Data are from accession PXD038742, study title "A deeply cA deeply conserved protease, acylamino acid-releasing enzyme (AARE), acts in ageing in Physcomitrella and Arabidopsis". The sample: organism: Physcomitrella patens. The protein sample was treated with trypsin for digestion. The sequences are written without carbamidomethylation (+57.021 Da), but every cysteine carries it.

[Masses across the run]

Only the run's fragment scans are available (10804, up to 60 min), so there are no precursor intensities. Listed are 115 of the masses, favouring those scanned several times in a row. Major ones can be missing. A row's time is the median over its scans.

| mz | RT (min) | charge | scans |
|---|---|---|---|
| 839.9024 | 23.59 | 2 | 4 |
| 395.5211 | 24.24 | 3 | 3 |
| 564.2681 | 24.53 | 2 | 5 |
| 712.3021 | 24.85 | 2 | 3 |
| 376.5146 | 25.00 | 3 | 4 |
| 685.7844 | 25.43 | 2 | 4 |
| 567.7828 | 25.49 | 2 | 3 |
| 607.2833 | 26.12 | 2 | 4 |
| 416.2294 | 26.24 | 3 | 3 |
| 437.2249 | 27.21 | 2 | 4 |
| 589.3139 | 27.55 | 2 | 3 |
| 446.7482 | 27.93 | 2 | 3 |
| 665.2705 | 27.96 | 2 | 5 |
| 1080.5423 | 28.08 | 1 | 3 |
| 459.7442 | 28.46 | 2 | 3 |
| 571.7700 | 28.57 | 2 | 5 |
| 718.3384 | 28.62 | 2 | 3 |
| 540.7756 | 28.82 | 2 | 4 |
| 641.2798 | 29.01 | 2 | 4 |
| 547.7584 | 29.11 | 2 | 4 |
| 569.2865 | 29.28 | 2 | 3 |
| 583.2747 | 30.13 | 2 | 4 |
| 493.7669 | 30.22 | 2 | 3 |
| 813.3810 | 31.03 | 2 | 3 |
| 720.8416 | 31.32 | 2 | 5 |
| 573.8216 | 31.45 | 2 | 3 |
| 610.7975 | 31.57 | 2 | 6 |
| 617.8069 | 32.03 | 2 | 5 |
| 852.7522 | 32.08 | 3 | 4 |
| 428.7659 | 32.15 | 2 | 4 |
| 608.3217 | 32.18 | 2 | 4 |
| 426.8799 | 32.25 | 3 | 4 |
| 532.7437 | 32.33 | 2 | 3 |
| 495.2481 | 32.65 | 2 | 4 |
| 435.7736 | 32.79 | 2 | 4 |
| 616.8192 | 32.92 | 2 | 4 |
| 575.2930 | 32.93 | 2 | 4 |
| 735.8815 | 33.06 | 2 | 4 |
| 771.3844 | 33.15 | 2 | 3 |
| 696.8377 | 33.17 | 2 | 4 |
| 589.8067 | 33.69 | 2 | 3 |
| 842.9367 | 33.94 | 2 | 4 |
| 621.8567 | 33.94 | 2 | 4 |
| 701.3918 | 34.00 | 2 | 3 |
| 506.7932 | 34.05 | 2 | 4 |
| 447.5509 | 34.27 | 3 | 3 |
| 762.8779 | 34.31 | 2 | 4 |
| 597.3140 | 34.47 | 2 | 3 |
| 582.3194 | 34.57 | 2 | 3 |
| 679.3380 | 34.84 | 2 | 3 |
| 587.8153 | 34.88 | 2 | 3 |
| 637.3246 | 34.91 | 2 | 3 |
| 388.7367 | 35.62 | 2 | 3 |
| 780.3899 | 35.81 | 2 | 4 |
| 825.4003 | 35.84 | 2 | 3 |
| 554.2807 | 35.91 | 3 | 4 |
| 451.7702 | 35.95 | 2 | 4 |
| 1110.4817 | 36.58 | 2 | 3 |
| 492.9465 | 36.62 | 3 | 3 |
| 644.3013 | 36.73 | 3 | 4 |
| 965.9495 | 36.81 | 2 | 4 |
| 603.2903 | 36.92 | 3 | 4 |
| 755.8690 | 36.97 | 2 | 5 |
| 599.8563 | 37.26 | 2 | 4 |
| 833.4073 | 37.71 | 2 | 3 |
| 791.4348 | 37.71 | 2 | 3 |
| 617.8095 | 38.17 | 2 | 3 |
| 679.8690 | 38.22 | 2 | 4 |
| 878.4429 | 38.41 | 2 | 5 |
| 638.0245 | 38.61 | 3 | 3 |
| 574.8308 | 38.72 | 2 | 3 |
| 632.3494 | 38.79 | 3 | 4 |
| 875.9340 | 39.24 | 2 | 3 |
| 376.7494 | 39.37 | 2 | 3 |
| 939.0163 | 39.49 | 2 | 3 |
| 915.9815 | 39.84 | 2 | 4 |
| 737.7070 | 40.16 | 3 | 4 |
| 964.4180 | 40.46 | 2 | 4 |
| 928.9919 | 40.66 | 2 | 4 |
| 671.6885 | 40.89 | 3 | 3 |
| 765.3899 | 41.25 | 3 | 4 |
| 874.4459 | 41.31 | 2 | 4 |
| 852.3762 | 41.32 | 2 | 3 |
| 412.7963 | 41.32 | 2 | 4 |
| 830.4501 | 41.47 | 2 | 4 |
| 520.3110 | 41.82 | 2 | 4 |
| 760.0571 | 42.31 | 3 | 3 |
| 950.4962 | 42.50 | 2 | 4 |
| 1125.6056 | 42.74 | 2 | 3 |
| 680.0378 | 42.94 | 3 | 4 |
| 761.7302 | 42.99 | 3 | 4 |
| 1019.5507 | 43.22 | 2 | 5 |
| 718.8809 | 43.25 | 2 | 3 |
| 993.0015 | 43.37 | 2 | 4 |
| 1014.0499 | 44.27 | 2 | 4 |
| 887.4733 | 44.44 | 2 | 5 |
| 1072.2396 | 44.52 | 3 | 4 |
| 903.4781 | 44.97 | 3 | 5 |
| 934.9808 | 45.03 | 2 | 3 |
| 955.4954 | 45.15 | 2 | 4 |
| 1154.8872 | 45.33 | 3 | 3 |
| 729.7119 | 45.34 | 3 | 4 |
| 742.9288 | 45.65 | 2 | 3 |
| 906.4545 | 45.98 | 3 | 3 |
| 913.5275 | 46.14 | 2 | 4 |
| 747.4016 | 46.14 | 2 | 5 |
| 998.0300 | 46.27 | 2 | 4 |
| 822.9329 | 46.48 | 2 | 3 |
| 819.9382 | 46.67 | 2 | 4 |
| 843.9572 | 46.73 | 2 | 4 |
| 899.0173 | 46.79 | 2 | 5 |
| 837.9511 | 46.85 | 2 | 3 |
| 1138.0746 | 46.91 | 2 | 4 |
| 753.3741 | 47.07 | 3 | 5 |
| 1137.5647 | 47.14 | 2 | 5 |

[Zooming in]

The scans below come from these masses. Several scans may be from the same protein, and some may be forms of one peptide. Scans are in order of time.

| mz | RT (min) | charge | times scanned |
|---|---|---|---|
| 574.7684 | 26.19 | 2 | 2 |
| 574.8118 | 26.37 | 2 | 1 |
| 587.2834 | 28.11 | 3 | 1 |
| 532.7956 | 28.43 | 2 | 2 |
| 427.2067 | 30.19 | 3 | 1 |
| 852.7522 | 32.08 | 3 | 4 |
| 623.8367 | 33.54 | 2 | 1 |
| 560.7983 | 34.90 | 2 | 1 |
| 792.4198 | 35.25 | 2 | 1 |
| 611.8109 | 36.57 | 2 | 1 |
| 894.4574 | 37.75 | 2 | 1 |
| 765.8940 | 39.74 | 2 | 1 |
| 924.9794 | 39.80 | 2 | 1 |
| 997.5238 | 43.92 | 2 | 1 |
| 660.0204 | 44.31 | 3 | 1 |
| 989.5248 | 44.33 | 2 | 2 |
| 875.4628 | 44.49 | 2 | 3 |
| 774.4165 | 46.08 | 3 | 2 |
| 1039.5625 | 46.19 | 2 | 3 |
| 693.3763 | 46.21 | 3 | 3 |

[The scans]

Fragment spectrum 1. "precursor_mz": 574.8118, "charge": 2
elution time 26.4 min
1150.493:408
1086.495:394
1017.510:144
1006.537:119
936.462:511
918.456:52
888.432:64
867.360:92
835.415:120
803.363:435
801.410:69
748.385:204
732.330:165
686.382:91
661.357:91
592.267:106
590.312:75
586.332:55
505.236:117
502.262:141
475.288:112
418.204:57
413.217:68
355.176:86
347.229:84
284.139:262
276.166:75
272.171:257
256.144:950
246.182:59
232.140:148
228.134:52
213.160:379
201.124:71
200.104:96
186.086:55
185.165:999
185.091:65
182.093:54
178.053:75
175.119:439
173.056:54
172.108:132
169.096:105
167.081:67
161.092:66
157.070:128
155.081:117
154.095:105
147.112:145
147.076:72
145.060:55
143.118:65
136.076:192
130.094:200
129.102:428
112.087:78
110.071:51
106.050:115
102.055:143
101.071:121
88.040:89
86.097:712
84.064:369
Peak assignments: 147.112 [y1 +K]; 246.182 [y2 +V]; 347.229 [y3 +T]; 475.288 [y4 +Q]; 590.312 [y5 +D]; 661.357 [y6 +A]; 748.385 [y7 +S]; 835.415 [y8 +S]; 936.462 [y9 +T]; 213.160 [b2 +LV]; 129.102 [y1-H2O]; 918.456 [y9-H2O]; 1017.510 [y10-H2O]; 185.165 [a2]; 86.097 [immonium L/I]; 88.040 [immonium D]; 101.071 [immonium Q]
Proposed peptides:
#1 LVTSSADQTVK (0.99)
Source protein: Eukaryotic translation initiation factor 3 subunit I (LOC112291926, A9RXT4, Physcomitrium patens)

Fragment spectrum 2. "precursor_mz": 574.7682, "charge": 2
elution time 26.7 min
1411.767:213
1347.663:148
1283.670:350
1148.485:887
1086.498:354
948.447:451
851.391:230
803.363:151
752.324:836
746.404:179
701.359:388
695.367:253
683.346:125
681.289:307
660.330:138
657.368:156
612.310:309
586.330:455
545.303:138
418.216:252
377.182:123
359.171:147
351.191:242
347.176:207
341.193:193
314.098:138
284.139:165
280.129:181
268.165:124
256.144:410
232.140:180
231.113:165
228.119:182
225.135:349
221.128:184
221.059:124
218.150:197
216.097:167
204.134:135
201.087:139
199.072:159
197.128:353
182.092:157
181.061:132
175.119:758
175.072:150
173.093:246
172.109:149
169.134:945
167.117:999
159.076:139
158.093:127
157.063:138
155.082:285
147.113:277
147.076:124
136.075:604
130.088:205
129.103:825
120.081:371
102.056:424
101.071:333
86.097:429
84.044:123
Peak assignments: 147.113 [y1 +K]; 204.134 [y2 +G]; 681.289 [y7]; 752.324 [y8 +A]; 851.391 [y9 +V]; 948.447 [y10 +P]; 201.087 [b2 +EA]; 129.103 [y1-H2O]; 130.088 [y1-NH3]; 280.129 [b3-H2O]; 102.056 [a1]; 173.093 [a2]; 84.044 [immonium E-H2O]
Proposed peptides:
#1 EAPVASMDGSGK (0.99)
Source protein: Coatomer subunit beta' (LOC112291823, A0A2K1JGV2, Physcomitrium patens)

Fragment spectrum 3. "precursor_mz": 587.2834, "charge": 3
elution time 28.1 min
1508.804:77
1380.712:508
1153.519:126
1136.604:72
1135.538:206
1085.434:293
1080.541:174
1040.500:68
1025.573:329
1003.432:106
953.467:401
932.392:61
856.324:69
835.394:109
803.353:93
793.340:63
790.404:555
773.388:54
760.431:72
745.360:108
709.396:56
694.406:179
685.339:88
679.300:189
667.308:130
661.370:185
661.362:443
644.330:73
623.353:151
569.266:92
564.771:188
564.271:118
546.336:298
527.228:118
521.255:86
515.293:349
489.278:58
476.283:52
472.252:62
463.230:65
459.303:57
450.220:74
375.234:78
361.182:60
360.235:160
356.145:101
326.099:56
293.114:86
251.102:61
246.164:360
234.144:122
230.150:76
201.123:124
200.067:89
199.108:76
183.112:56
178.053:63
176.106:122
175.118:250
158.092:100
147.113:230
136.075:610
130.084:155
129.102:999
Peak assignments: 147.113 [y1 +K]; 234.144 [y2 +S]; 450.220 [y4 +SE]; 803.353 [y7 +ESH]; 932.392 [y8 +E]; 1003.432 [y9 +A]; 644.330 [b6]; 129.102 [y1-H2O]; 130.084 [y1-NH3]; 569.266 [y5-H2O]; 201.123 [a2]
Proposed peptides:
#1 LDTAKDIAEESHSESK (0.90)
Source protein: Coatomer subunit beta' (LOC112291823, A0A2K1JGV2, Physcomitrium patens)

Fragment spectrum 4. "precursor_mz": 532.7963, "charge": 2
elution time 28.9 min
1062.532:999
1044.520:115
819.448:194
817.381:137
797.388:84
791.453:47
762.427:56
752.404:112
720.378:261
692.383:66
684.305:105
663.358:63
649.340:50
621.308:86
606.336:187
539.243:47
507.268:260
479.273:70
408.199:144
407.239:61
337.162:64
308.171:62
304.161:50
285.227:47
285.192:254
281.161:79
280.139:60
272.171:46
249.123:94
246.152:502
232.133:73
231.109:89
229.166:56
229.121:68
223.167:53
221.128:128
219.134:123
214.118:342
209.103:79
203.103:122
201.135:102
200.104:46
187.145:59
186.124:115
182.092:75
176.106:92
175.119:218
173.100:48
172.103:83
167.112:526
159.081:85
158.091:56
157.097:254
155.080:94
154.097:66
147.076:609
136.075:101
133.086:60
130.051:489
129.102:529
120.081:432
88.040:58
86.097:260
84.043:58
Peak assignments: 147.076 [y1 +Q]; 752.404 [y8]; 157.097 [b2 +VG]; 214.118 [b3 +G]; 649.340 [b8]; 720.378 [b9 +A]; 819.448 [b10 +V]; 130.051 [y1-NH3]; 229.121 [y2-NH3]; 304.161 [y6-NH3²⁺]; 129.102 [a2]; 186.124 [a3]; 692.383 [a9]; 791.453 [a10]; 200.104 [internal GAA]; 280.139 [internal AAH]; 308.171 [internal HAV]; 337.162 [internal GAAH]; 407.239 [internal HAVV]; 84.043 [immonium Q-NH3]
Proposed peptides:
#1 VGGVGAAHAVVQ (0.99)
Source protein: Uncharacterized protein (LOC112294774, A9SDP8, Physcomitrium patens)

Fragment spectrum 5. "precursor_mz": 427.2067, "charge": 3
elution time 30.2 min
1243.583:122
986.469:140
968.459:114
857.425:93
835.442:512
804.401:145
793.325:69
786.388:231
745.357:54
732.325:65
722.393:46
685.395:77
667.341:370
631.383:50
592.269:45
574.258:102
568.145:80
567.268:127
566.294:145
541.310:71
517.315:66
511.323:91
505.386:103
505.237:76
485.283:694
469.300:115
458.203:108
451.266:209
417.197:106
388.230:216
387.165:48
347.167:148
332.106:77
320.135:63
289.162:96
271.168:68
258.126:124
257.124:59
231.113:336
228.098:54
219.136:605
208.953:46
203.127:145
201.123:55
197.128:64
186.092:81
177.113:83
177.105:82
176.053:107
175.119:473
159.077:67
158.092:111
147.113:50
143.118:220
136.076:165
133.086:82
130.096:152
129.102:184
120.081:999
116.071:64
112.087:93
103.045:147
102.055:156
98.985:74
Peak assignments: 175.119 [y1 +R]; 451.266 [y3 +YI]; 566.294 [y4 +D]; 667.341 [y5 +T]; 804.401 [y6 +H]; 158.092 [y1-NH3]; 786.388 [y6-H2O]; 857.425 [y7-H2O]; 986.469 [y8-H2O]; 567.268 [y9-H2O²⁺]; 258.126 [b2-H2O]; 387.165 [b3-H2O]; 458.203 [b4-H2O]; 102.055 [immonium E]; 112.087 [immonium R-NH3]; 120.081 [immonium F]; 136.076 [immonium Y]
Proposed peptides:
#1 QFEAHTDYIR (0.98)
Source protein: Coatomer subunit beta' (LOC112291823, A0A2K1JGV2, Physcomitrium patens)

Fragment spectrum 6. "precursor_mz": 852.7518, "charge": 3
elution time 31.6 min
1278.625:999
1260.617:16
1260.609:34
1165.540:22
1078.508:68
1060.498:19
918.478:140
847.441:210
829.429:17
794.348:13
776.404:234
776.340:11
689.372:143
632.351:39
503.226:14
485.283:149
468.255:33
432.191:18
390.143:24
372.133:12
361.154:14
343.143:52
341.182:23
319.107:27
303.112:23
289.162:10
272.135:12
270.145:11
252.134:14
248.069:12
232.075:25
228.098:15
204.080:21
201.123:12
Peak assignments: nothing assigned
Proposed peptides: no peptide assigned

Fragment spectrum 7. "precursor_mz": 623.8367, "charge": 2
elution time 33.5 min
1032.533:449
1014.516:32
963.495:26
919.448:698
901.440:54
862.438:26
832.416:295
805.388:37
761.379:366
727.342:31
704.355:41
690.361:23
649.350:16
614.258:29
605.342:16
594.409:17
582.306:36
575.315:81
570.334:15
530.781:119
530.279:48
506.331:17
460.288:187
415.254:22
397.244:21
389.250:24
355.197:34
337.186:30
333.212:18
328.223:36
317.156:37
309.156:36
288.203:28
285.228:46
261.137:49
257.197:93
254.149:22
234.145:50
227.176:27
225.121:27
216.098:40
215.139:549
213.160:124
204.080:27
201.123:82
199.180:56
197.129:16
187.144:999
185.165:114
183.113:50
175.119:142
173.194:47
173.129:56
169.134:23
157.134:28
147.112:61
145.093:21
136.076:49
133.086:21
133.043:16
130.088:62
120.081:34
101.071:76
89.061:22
Peak assignments: 175.119 [y1 +R]; 288.203 [y2 +I]; 389.250 [y3 +T]; 460.288 [y4 +A]; 575.315 [y5 +D]; 704.355 [y6 +E]; 761.379 [y7 +G]; 832.416 [y8 +A]; 919.448 [y9 +S]; 1032.533 [y10 +I]; 215.139 [b2 +TI]; 328.223 [b3 +I]; 415.254 [b4 +S]; 901.440 [y9-H2O]; 1014.516 [y10-H2O]; 197.129 [b2-H2O]; 397.244 [b4-H2O]; 187.144 [a2]; 173.129 [internal IS-CO]; 183.113 [internal IS-H2O]; 199.180 [internal II-CO]; 201.123 [internal IS]; 216.098 [internal SAG]; 227.176 [internal II]
Proposed peptides:
#1 TIISAGEDATIR (0.99)
Source protein: Eukaryotic translation initiation factor 3 subunit I (LOC112291926, A9RXT4, Physcomitrium patens)

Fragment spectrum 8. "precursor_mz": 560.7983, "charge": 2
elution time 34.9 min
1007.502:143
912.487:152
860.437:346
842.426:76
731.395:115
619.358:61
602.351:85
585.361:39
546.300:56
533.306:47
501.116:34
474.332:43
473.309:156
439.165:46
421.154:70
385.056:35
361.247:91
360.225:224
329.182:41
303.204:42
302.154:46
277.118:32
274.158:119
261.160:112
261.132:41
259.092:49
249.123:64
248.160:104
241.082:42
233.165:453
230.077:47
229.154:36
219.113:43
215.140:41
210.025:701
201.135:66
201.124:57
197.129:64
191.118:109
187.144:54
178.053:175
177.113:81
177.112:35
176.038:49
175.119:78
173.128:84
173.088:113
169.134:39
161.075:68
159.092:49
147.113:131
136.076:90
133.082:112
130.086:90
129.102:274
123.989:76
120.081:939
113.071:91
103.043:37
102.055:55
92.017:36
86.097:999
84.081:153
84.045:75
Peak assignments: 147.113 [y1 +K]; 303.204 [y3 +GV]; 360.225 [y4 +G]; 473.309 [y5 +I]; 602.351 [y6 +E]; 731.395 [y7 +E]; 860.437 [y8 +E]; 1007.502 [y9 +F]; 261.160 [b2 +IF]; 129.102 [y1-H2O]; 130.086 [y1-NH3]; 229.154 [y2-NH3]; 842.426 [y8-H2O]; 233.165 [a2]; 241.082 [internal EE-H2O]; 249.123 [internal FE-CO]; 259.092 [internal EE]; 277.118 [internal FE]; 84.045 [immonium E-H2O]; 84.081 [immonium K-NH3]; 86.097 [immonium L/I]; 102.055 [immonium E]; 120.081 [immonium F]
Proposed peptides:
#1 IFEEEIGGVK (0.99)
Source protein: Eukaryotic translation initiation factor 3 subunit I (LOC112291926, A9RXT4, Physcomitrium patens)

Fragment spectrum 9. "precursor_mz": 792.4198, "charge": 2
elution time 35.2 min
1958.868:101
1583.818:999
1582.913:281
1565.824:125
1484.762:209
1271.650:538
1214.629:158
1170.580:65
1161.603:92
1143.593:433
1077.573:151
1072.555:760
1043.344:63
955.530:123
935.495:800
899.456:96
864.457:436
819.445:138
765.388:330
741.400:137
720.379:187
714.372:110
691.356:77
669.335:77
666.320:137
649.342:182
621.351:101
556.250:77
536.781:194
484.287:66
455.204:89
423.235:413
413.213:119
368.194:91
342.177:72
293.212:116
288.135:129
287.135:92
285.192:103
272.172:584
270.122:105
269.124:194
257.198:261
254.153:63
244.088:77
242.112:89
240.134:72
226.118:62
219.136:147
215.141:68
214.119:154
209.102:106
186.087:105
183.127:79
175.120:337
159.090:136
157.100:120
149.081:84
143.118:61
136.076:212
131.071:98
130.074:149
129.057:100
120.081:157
Compared with scan 4, the neutral mass is about 519.25 Da heavier. Shared peaks include scan 4's b3, b8, b9 and b10. Shifted by that mass: that scan's y1 to 666.320 (y5 here), y8 to 1271.650 (y12 here).
Peak assignments: 175.120 [y1 +R]; 423.235 [y3 +TF]; 666.320 [y5 +QD]; 765.388 [y6 +V]; 864.457 [y7 +V]; 935.495 [y8 +A]; 1072.555 [y9 +H]; 536.781 [y9²⁺]; 1143.593 [y10 +A]; 1214.629 [y11 +A]; 1271.650 [y12 +G]; 714.372 [y14²⁺ +GV]; 1484.762 [y15 +G]; 214.119 [b3 +VGG]; 649.342 [b8]; 720.379 [b9 +A]; 819.445 [b10 +V]; 1161.603 [b13 +VQD]; 621.351 [a8]; 209.102 [internal AH]; 120.081 [immonium F]
Proposed peptides:
#1 VGGVGAAHAVVQDTFR (0.99)
Source protein: Uncharacterized protein (LOC112294774, A9SDP8, Physcomitrium patens)

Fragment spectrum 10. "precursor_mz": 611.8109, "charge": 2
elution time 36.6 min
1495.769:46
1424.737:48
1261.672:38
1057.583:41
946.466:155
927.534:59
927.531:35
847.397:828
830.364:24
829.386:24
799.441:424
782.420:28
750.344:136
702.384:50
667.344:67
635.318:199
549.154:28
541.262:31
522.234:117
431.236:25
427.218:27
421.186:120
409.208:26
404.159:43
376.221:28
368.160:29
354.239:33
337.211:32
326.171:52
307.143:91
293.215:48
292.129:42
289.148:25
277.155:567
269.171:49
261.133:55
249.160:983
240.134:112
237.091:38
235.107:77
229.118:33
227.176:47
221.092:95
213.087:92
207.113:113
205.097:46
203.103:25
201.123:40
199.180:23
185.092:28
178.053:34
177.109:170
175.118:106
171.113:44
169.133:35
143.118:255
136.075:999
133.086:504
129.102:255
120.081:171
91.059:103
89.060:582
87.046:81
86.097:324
Peak assignments: 307.143 [y2 +CK]; 421.186 [y3 +N]; 522.234 [y4 +T]; 635.318 [y5 +L]; 750.344 [y6 +D]; 847.397 [y7 +P]; 946.466 [y8 +V]; 277.155 [b2 +YI]; 376.221 [b3 +V]; 129.102 [y1-H2O]; 404.159 [y3-NH3]; 829.386 [y7-H2O]; 830.364 [y7-NH3]; 249.160 [a2]; 185.092 [internal PD-CO]; 201.123 [internal DL-CO]; 213.087 [internal PD]; 229.118 [internal DL]; 326.171 [internal PDL]; 427.218 [internal PDLT]; 541.262 [internal PDLTN]; 86.097 [immonium L/I]; 136.075 [immonium Y]
Proposed peptides:
#1 YIVPDLTNCK (0.99)
Source protein: Mitochondrial ribosomal protein L41 (LOC112276438, A9TMT4, Physcomitrium patens)

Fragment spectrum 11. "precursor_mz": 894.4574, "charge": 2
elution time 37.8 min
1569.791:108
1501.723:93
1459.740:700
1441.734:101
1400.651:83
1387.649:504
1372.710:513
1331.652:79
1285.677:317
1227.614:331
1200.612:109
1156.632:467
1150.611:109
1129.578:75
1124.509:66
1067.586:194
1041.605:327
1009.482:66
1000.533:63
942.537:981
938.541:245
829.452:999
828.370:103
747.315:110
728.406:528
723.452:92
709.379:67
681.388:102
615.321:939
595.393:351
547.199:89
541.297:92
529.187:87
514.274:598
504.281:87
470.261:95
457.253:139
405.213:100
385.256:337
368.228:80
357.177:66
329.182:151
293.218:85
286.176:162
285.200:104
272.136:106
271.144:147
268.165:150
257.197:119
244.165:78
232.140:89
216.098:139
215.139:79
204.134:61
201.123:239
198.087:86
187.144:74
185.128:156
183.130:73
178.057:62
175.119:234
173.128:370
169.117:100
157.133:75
Peak assignments: 175.119 [y1 +R]; 232.140 [y2 +G]; 457.253 [y4 +PQ]; 514.274 [y5 +G]; 615.321 [y6 +T]; 728.406 [y7 +I]; 829.452 [y8 +T]; 942.537 [y9 +L]; 1041.605 [y10 +V]; 1156.632 [y11 +D]; 1285.677 [y12 +E]; 1372.710 [y13 +S]; 1459.740 [y14 +S]; 201.123 [b2 +SL]; 329.182 [b3 +Q]; 747.315 [b7]; 1441.734 [y14-H2O]; 1569.791 [y15-H2O]; 828.370 [b8-H2O]; 173.128 [a2]; 187.144 [internal LT-CO]; 198.087 [internal QS-H2O]; 215.139 [internal LT]; 216.098 [internal QS]
Proposed peptides:
#1 SLQSSEDVLTITGPQGR (0.99)
Source protein: Eukaryotic translation initiation factor 3 subunit I (LOC112291926, A9RXT4, Physcomitrium patens)

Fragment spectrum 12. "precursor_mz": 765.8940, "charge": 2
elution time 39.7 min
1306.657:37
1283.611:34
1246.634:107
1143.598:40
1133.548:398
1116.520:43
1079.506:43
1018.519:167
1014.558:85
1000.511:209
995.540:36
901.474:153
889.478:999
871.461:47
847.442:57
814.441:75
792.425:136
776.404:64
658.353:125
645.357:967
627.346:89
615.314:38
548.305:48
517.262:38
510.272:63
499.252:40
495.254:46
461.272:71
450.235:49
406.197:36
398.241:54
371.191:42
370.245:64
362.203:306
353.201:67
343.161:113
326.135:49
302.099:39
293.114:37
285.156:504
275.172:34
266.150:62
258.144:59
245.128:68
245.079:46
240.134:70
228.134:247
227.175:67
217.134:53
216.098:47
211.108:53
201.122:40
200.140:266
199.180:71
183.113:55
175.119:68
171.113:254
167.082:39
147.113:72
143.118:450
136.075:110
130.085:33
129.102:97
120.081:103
Peak assignments: 147.113 [y1 +K]; 275.172 [y2 +Q]; 362.203 [y3 +S]; 461.272 [y4 +V]; 548.305 [y5 +S]; 645.357 [y6 +P]; 792.425 [y7 +F]; 889.478 [y8 +P]; 1018.519 [y9 +E]; 1133.548 [y10 +D]; 1246.634 [y11 +L]; 171.113 [b2 +GI]; 285.156 [b3 +N]; 398.241 [b4 +L]; 129.102 [y1-H2O]; 130.085 [y1-NH3]; 258.144 [y2-NH3]; 627.346 [y6-H2O]; 871.461 [y8-H2O]; 1000.511 [y9-H2O]; 1116.520 [y10-NH3]; 495.254 [b5-H2O]; 143.118 [a2]; 370.245 [a4]; 200.140 [internal IN-CO]; 216.098 [internal SQ]; 217.134 [internal PF-CO]; 228.134 [internal IN]; 245.079 [internal DE]; 245.128 [internal PF]; 343.161 [internal NLD]; 371.191 [internal PSVS]; 499.252 [internal PSVSQ]; 615.314 [internal PFPSVS]; 120.081 [immonium F]
Proposed peptides:
#1 GINLDEPFPSVSQK (0.99)
Source protein: Large ribosomal subunit protein bL21m (LOC112280151, A0A2K1KTH5, Physcomitrium patens)

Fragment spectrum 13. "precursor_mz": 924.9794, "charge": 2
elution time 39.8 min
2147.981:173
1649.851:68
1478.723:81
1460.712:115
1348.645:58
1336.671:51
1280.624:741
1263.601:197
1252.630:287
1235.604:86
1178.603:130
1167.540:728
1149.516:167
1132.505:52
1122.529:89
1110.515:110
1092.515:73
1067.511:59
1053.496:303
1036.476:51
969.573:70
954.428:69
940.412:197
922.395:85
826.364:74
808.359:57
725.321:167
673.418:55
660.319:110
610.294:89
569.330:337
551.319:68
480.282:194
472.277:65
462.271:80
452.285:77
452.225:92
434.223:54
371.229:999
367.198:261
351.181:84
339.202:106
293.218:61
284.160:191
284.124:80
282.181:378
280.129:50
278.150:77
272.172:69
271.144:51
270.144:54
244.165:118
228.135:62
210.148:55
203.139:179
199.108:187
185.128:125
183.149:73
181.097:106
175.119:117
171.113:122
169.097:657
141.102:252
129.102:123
Peak assignments: 203.139 [y2 +LA]; 371.229 [y4 +PA]; 472.277 [y5 +T]; 569.330 [y6 +P]; 351.181 [b3 +VNH]; 452.225 [b4 +T]; 610.294 [b6 +SA]; 725.321 [b7 +D]; 826.364 [b8 +T]; 940.412 [b9 +N]; 1053.496 [b10 +L]; 1110.515 [b11 +G]; 1167.540 [b12 +G]; 1280.624 [b13 +I]; 1478.723 [b15 +PT]; 185.128 [y2-H2O]; 551.319 [y6-H2O]; 808.359 [b8-H2O]; 922.395 [b9-H2O]; 1036.476 [b10-NH3]; 1092.515 [b11-H2O]; 1263.601 [b13-NH3]; 1460.712 [b15-H2O]; 1252.630 [a13]; 141.102 [internal PA-CO]; 169.097 [internal PA]; 171.113 [internal LG]; 181.097 [internal PT-H2O]; 199.108 [internal PT]; 228.135 [internal NL]; 270.144 [internal TPA]; 282.181 [internal PAL]; 367.198 [internal PTPA]; 480.282 [internal PTPAL]
Proposed peptides:
#1 VNHTSADTNLGGIPTPALA (0.99)
Source protein: Large ribosomal subunit protein bL21m (LOC112280151, A0A2K1KTH5, Physcomitrium patens)

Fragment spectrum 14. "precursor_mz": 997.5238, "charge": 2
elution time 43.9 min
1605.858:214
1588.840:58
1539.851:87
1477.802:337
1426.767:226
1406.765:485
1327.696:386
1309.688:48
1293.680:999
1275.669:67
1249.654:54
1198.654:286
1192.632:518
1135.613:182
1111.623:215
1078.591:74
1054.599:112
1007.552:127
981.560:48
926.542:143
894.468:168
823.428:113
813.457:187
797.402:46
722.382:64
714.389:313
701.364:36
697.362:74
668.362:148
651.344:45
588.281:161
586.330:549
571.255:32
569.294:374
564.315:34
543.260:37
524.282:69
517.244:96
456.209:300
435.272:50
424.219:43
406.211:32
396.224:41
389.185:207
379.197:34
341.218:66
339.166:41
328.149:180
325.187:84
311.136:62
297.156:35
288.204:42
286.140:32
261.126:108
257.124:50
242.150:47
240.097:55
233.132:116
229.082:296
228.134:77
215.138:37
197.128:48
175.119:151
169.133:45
Peak assignments: 175.119 [y1 +R]; 288.204 [y2 +I]; 435.272 [y3 +F]; 564.315 [y4 +E]; 651.344 [y5 +S]; 722.382 [y6 +A]; 823.428 [y7 +T]; 894.468 [y8 +A]; 1007.552 [y9 +L]; 1078.591 [y10 +A]; 1135.613 [y11 +G]; 1192.632 [y12 +G]; 1293.680 [y13 +T]; 1406.765 [y14 +I]; 1477.802 [y15 +A]; 1605.858 [y16 +Q]; 261.126 [b2 +M(+15.99)L]; 389.185 [b3 +Q]; 517.244 [b4 +Q]; 588.281 [b5 +A]; 701.364 [b6 +I]; 1275.669 [y13-H2O]; 1588.840 [y16-NH3]; 197.128 [b2-CH4SO]; 325.187 [b3-CH4SO]; 524.282 [b5-CH4SO]; 571.255 [b5-NH3]; 233.132 [a2]; 215.138 [internal IT]; 242.150 [internal LQ]; 257.124 [internal QQ]
Proposed peptides:
#1 M(+15.99)LQQAITGGALATASEFIR (0.99)
Source protein: Uncharacterized protein (LOC112294774, A9SDP8, Physcomitrium patens)

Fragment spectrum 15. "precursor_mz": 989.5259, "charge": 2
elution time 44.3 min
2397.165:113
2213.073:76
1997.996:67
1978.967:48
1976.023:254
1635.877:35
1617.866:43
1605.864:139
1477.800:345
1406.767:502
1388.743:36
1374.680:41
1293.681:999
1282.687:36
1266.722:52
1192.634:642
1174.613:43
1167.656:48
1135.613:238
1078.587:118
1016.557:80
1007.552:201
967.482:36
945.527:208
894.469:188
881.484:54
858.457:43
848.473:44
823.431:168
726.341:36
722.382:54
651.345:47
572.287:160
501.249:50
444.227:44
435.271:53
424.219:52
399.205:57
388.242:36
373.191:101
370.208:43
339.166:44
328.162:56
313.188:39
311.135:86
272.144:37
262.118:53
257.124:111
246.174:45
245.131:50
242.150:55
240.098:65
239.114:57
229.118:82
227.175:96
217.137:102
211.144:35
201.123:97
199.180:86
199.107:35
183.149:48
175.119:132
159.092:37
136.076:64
Relative to scan 14, the neutral mass is about 16.00 Da lighter. The peaks in common include scan 14's y9, y10, y11, y12, y13, y14, y15 and y16. Moved by the same mass: scan 14's b2 to 245.131, b3 to 373.191, b4 to 501.249, b5 to 572.287.
Peak assignments: 175.119 [y1 +R]; 435.271 [y3 +FI]; 651.345 [y5 +SE]; 722.382 [y6 +A]; 823.431 [y7 +T]; 894.469 [y8 +A]; 1007.552 [y9 +L]; 1078.587 [y10 +A]; 1135.613 [y11 +G]; 1192.634 [y12 +G]; 1293.681 [y13 +T]; 1406.767 [y14 +I]; 1477.800 [y15 +A]; 1605.864 [y16 +Q]; 245.131 [b2 +ML]; 373.191 [b3 +Q]; 501.249 [b4 +Q]; 572.287 [b5 +A]; 1174.613 [y12-H2O]; 1388.743 [y14-H2O]; 858.457 [y17-H2O²⁺]; 217.137 [a2]; 242.150 [internal LQ]; 257.124 [internal QQ]; 313.188 [internal QAI]; 328.162 [internal QQA]; 370.208 [internal LQQ]
Proposed peptides:
#1 MLQQAITGGALATASEFIR (0.99)
Source protein: Uncharacterized protein (LOC112294774, A9SDP8, Physcomitrium patens)

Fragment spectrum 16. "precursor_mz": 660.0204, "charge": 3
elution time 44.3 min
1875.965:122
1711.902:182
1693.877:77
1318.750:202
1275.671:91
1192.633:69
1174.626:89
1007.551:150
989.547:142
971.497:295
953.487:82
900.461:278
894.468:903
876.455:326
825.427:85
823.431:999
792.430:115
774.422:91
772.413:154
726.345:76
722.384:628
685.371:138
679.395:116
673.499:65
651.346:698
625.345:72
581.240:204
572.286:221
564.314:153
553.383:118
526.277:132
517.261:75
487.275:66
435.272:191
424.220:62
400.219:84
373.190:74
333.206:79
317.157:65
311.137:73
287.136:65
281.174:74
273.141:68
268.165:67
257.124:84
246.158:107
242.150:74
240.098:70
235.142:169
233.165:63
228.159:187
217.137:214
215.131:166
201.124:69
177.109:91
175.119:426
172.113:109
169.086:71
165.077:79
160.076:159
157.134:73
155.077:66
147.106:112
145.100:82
Same neutral mass as scan 15, in a different charge state and at about the same time. Shared peaks include that scan's y1, y3, y5, y6, y7, y8, y9 and y12.
Peak assignments: 175.119 [y1 +R]; 435.272 [y3 +FI]; 564.314 [y4 +E]; 651.346 [y5 +S]; 722.384 [y6 +A]; 823.431 [y7 +T]; 894.468 [y8 +A]; 1007.551 [y9 +L]; 1192.633 [y12 +GGA]; 373.190 [b3 +MLQ]; 572.286 [b5 +QA]; 685.371 [b6 +I]; 900.461 [b9 +TGG]; 971.497 [b10 +A]; 876.455 [y8-H2O]; 989.547 [y9-H2O]; 1174.626 [y12-H2O]; 1275.671 [y13-H2O]; 825.427 [b8-H2O]; 953.487 [b10-H2O]; 217.137 [a2]; 242.150 [internal LQ]; 257.124 [internal QQ]; 287.136 [internal TGGA]
Proposed peptides:
#1 MLQQAITGGALATASEFIR (0.99)
Source protein: Uncharacterized protein (LOC112294774, A9SDP8, Physcomitrium patens)

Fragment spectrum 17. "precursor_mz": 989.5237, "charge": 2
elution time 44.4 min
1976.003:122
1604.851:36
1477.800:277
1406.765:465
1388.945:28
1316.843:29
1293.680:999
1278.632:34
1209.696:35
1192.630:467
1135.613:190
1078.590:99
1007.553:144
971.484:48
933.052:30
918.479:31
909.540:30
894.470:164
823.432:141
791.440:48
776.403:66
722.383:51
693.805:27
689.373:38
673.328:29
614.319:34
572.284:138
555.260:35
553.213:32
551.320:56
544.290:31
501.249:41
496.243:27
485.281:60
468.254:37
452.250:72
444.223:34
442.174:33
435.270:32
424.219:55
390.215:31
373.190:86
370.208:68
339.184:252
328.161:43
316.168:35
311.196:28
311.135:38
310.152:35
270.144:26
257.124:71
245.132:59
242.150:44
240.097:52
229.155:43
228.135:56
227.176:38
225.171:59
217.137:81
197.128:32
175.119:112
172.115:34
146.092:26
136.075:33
Same precursor as scan 15 and at about the same time. The peaks in common include scan 15's y8, y9, y10, y11, y12, y13, y14 and y15.
Peak assignments: 175.119 [y1 +R]; 435.270 [y3 +FI]; 722.383 [y6 +ASE]; 823.432 [y7 +T]; 894.470 [y8 +A]; 1007.553 [y9 +L]; 1078.590 [y10 +A]; 1135.613 [y11 +G]; 1192.630 [y12 +G]; 1293.680 [y13 +T]; 1406.765 [y14 +I]; 1477.800 [y15 +A]; 245.132 [b2 +ML]; 373.190 [b3 +Q]; 501.249 [b4 +Q]; 572.284 [b5 +A]; 555.260 [b5-NH3]; 217.137 [a2]; 544.290 [a5]; 242.150 [internal LQ]; 257.124 [internal QQ]; 328.161 [internal QQA]; 370.208 [internal LQQ]
Proposed peptides:
#1 MLQQAITGGALATASEFIR (0.99)
Source protein: Uncharacterized protein (LOC112294774, A9SDP8, Physcomitrium patens)

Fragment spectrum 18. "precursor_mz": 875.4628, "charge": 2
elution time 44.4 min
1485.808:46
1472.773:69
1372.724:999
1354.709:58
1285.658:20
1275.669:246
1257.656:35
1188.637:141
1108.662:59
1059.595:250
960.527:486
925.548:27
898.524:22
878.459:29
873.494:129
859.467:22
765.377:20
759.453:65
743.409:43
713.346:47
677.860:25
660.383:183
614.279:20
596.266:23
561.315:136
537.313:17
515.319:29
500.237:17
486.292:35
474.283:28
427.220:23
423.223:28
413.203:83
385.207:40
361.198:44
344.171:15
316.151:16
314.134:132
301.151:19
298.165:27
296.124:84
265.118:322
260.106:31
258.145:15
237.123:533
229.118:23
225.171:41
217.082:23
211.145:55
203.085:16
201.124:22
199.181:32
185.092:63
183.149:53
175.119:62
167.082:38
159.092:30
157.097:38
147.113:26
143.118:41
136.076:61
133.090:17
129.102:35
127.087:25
Peak assignments: 175.119 [y1 +R]; 361.198 [y2 +W]; 474.283 [y3 +L]; 561.315 [y4 +S]; 660.383 [y5 +V]; 759.453 [y6 +V]; 873.494 [y7 +N]; 960.527 [y8 +S]; 1059.595 [y9 +V]; 1188.637 [y10 +E]; 1275.669 [y11 +S]; 1372.724 [y12 +P]; 1485.808 [y13 +L]; 743.409 [y13²⁺]; 265.118 [b2 +TY]; 344.171 [y2-NH3]; 1257.656 [y11-H2O]; 1354.709 [y12-H2O]; 677.860 [y12-H2O²⁺]; 237.123 [a2]; 157.097 [internal PS-CO]; 167.082 [internal PS-H2O]; 183.149 [internal LP-CO]; 185.092 [internal PS]; 201.124 [internal SL]; 211.145 [internal LP]; 217.082 [internal SE]; 229.118 [internal EV]; 296.124 [internal PSE-H2O]; 301.151 [internal VSN]; 314.134 [internal PSE]; 316.151 [internal SEV]; 413.203 [internal PSEV]; 427.220 [internal LPSE]; 500.237 [internal PSEVS]; 614.279 [internal PSEVSN]; 136.076 [immonium Y]; 159.092 [immonium W]
Proposed peptides:
#1 TYLPSEVSNVVSLWR (0.99)
Source protein: Coatomer subunit beta' (LOC112291823, A0A2K1JGV2, Physcomitrium patens)

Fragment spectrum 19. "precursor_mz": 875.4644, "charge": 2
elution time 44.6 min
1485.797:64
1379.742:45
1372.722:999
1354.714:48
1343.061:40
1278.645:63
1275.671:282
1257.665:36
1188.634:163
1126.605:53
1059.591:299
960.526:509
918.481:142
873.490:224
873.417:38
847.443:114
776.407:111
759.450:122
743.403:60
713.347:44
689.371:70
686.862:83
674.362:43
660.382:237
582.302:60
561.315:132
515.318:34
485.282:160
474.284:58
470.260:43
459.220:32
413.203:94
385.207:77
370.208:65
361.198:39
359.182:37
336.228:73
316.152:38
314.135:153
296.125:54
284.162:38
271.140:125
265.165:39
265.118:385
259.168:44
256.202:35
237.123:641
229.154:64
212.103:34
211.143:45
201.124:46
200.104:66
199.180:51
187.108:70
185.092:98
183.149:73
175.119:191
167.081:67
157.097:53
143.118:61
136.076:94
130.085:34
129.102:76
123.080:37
The same precursor as scan 18 and at about the same time. The peaks in common include scan 18's y7, y8, y9, y10, y11, y12, y13 and y13²⁺.
Peak assignments: 175.119 [y1 +R]; 361.198 [y2 +W]; 474.284 [y3 +L]; 561.315 [y4 +S]; 660.382 [y5 +V]; 759.450 [y6 +V]; 873.490 [y7 +N]; 960.526 [y8 +S]; 1059.591 [y9 +V]; 1188.634 [y10 +E]; 1275.671 [y11 +S]; 1372.722 [y12 +P]; 686.862 [y12²⁺]; 1485.797 [y13 +L]; 743.403 [y13²⁺]; 265.118 [b2 +TY]; 1257.665 [y11-H2O]; 1354.714 [y12-H2O]; 237.123 [a2]; 157.097 [internal PS-CO]; 167.081 [internal PS-H2O]; 183.149 [internal LP-CO]; 185.092 [internal PS]; 187.108 [internal VS]; 201.124 [internal SL]; 211.143 [internal LP]; 296.125 [internal PSE-H2O]; 314.135 [internal PSE]; 316.152 [internal SEV]; 413.203 [internal PSEV]; 136.076 [immonium Y]
Proposed peptides:
#1 TYLPSEVSNVVSLWR (0.99)
Source protein: Coatomer subunit beta' (LOC112291823, A0A2K1JGV2, Physcomitrium patens)

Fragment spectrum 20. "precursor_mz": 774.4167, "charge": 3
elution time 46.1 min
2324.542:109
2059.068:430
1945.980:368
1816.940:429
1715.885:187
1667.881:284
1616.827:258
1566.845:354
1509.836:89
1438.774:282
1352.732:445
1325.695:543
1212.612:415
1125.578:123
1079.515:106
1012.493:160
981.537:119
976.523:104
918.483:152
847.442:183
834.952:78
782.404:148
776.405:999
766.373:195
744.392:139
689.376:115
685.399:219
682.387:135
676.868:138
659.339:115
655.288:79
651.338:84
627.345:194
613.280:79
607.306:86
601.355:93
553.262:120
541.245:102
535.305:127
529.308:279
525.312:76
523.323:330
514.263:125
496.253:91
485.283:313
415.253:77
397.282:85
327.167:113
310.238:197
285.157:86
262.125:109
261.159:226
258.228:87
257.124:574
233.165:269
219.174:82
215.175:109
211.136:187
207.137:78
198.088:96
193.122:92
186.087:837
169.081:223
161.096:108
Peak assignments: 782.404 [y7]; 1012.493 [y9 +TE]; 1125.578 [y10 +L]; 1212.612 [y11 +S]; 1325.695 [y12 +L]; 1438.774 [y13 +I]; 1566.845 [y15 +GA]; 1667.881 [y16 +T]; 976.523 [y20²⁺]; 186.087 [b2 +NA]; 257.124 [b3 +A]; 285.157 [internal GGAV]; 415.253 [internal LSLT]
Proposed peptides:
#1 NAAIGGAVTGAILSLTESGFTKDK (0.99)
Source protein: Uncharacterized protein (LOC112294774, A9SDP8, Physcomitrium patens)

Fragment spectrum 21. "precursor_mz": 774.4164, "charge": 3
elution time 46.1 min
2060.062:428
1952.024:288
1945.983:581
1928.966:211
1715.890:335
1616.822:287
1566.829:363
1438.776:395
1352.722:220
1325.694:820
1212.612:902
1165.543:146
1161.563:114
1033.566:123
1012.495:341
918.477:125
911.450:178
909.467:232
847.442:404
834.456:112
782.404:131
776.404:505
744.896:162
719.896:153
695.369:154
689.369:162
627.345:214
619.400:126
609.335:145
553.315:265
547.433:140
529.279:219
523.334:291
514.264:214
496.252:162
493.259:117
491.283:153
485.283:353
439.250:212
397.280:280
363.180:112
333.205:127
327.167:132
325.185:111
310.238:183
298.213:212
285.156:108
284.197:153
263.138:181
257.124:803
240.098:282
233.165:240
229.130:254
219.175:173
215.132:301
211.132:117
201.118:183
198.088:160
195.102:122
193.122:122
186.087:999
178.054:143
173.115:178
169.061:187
Same precursor as scan 20 and at about the same time. Shared peaks include scan 20's b2, b3, y7, y9, y11, y12, y13 and y15.
Peak assignments: 491.283 [y4]; 695.369 [y6 +GF]; 782.404 [y7 +S]; 911.450 [y8 +E]; 1012.495 [y9 +T]; 1212.612 [y11 +SL]; 1325.694 [y12 +L]; 1438.776 [y13 +I]; 719.896 [y13²⁺]; 1566.829 [y15 +GA]; 1952.024 [y20]; 186.087 [b2 +NA]; 257.124 [b3 +A]; 169.061 [b2-NH3]; 240.098 [b3-NH3]; 229.130 [a3]; 285.156 [internal GGAV]; 298.213 [internal AIL]
Proposed peptides:
#1 NAAIGGAVTGAILSLTESGFTKDK (0.99)
Source protein: Uncharacterized protein (LOC112294774, A9SDP8, Physcomitrium patens)

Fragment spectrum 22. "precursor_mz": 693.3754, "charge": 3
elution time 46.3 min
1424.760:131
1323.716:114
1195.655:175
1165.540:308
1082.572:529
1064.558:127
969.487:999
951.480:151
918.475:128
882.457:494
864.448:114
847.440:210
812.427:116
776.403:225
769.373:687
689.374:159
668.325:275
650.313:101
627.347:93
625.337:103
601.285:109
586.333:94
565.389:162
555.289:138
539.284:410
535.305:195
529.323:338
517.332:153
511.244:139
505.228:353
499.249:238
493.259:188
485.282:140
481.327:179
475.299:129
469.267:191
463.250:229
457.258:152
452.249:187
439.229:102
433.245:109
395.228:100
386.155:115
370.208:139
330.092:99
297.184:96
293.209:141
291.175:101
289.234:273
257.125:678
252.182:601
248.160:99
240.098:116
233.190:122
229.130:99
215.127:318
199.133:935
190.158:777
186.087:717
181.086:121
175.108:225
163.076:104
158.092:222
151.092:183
Compared with scan 21, this peptide measures about 243.12 Da lighter. The peaks in common include scan 21's b2 and b3. Moved by the same mass: that scan's y4 to 248.160 (y2 here), y6 to 452.249 (y4 here), y7 to 539.284 (y5 here), y8 to 668.325 (y6 here), y9 to 769.373 (y7 here).
Peak assignments: 248.160 [y2 +TK]; 395.228 [y3 +F]; 452.249 [y4 +G]; 539.284 [y5 +S]; 668.325 [y6 +E]; 769.373 [y7 +T]; 882.457 [y8 +L]; 969.487 [y9 +S]; 1082.572 [y10 +L]; 1195.655 [y11 +I]; 1323.716 [y13 +GA]; 1424.760 [y14 +T]; 186.087 [b2 +NA]; 257.125 [b3 +A]; 370.208 [b4 +I]; 555.289 [b7 +GGA]; 812.427 [b10 +VTG]; 650.313 [y6-H2O]; 864.448 [y8-H2O]; 951.480 [y9-H2O]; 1064.558 [y10-H2O]; 625.337 [y12-NH3²⁺]; 240.098 [b3-NH3]; 158.092 [a2]; 229.130 [a3]
Proposed peptides:
#1 NAAIGGAVTGAILSLTESGFTK (0.99)
Source protein: Uncharacterized protein (LOC112294774, A9SDP8, Physcomitrium patens)

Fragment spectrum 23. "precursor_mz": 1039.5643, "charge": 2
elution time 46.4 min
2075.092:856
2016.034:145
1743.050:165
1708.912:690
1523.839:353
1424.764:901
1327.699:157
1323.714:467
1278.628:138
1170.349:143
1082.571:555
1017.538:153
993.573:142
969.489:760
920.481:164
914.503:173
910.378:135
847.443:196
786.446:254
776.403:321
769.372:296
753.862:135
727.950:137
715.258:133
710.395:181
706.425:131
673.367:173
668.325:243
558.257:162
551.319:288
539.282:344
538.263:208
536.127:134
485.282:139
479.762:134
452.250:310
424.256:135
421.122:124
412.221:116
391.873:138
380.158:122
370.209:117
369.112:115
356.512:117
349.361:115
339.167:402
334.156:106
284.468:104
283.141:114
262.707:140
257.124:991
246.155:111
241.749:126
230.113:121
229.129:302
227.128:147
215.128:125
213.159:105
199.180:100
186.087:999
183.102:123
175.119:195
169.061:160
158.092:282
Same neutral mass as scan 22, in a different charge state and at about the same time. The peaks in common include scan 22's y4, y5, y6, y7, y9, y10, y13 and y14.
Peak assignments: 452.250 [y4]; 539.282 [y5 +S]; 668.325 [y6 +E]; 769.372 [y7 +T]; 969.489 [y9 +SL]; 1082.571 [y10 +L]; 1323.714 [y13 +GAI]; 1424.764 [y14 +T]; 1523.839 [y15 +V]; 1708.912 [y18 +GGA]; 186.087 [b2 +NA]; 257.124 [b3 +A]; 370.209 [b4 +I]; 169.061 [b2-NH3]; 538.263 [b7-NH3]; 158.092 [a2]; 229.129 [a3]; 230.113 [internal TGA]
Proposed peptides:
#1 NAAIGGAVTGAILSLTESGFTK (0.99)
Source protein: Uncharacterized protein (LOC112294774, A9SDP8, Physcomitrium patens)

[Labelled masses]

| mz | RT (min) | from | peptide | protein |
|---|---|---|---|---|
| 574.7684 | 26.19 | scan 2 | EAPVASMDGSGK | Coatomer subunit beta' (A0A2K1JGV2) |
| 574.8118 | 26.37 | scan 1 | LVTSSADQTVK | Eukaryotic translation initiation factor 3 subunit I (A9RXT4) |
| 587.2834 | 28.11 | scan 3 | LDTAKDIAEESHSESK | Coatomer subunit beta' (A0A2K1JGV2) |
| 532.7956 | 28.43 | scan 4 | VGGVGAAHAVVQ | Uncharacterized protein (A9SDP8) |
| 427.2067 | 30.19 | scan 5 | QFEAHTDYIR | Coatomer subunit beta' (A0A2K1JGV2) |
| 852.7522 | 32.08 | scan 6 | unassigned | - |
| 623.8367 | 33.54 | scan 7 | TIISAGEDATIR | Eukaryotic translation initiation factor 3 subunit I (A9RXT4) |
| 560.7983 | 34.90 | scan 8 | IFEEEIGGVK | Eukaryotic translation initiation factor 3 subunit I (A9RXT4) |
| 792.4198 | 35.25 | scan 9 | VGGVGAAHAVVQDTFR | Uncharacterized protein (A9SDP8) |
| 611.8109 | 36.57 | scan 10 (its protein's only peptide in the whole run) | YIVPDLTNCK | Mitochondrial ribosomal protein L41 (A9TMT4) (rests on one peptide) |
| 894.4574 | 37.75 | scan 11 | SLQSSEDVLTITGPQGR | Eukaryotic translation initiation factor 3 subunit I (A9RXT4) |
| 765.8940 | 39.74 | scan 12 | GINLDEPFPSVSQK | Large ribosomal subunit protein bL21m (A0A2K1KTH5) |
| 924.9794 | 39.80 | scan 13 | VNHTSADTNLGGIPTPALA | Large ribosomal subunit protein bL21m (A0A2K1KTH5) |
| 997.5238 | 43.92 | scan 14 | M(+15.99)LQQAITGGALATASEFIR | Uncharacterized protein (A9SDP8) |
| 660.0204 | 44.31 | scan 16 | MLQQAITGGALATASEFIR | Uncharacterized protein (A9SDP8) |
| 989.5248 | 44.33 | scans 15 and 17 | MLQQAITGGALATASEFIR | Uncharacterized protein (A9SDP8) |
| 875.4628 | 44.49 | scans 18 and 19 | TYLPSEVSNVVSLWR | Coatomer subunit beta' (A0A2K1JGV2) |
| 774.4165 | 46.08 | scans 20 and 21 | NAAIGGAVTGAILSLTESGFTKDK | Uncharacterized protein (A9SDP8) |
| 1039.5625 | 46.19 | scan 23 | NAAIGGAVTGAILSLTESGFTK | Uncharacterized protein (A9SDP8) |
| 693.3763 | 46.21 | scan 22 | NAAIGGAVTGAILSLTESGFTK | Uncharacterized protein (A9SDP8) |

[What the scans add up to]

- Scans 1, 7, 8 and 11: 4 peptides of Eukaryotic translation initiation factor 3 subunit I (LOC112291926, A9RXT4, Physcomitrium patens). These scans cover residues 67-77, 132-148, 160-171 and 276-285 of its 326 residues.
- Scans 2, 3, 5, 18 and 19: 4 peptides of Coatomer subunit beta' (LOC112291823, A0A2K1JGV2, Physcomitrium patens). These scans cover residues 125-134, 333-344, 686-701 and 792-806 of its 965 residues.
- Scans 4, 9, 14, 15, 16, 17, 20, 21, 22 and 23: 5 peptides of Uncharacterized protein (LOC112294774, A9SDP8, Physcomitrium patens). These scans cover residues 36-51 and 102-144 of its 147 residues.
- Scans 12 and 13: 2 peptides of Large ribosomal subunit protein bL21m (LOC112280151, A0A2K1KTH5, Physcomitrium patens). These scans cover residues 251-264 and 273-291 of its 291 residues.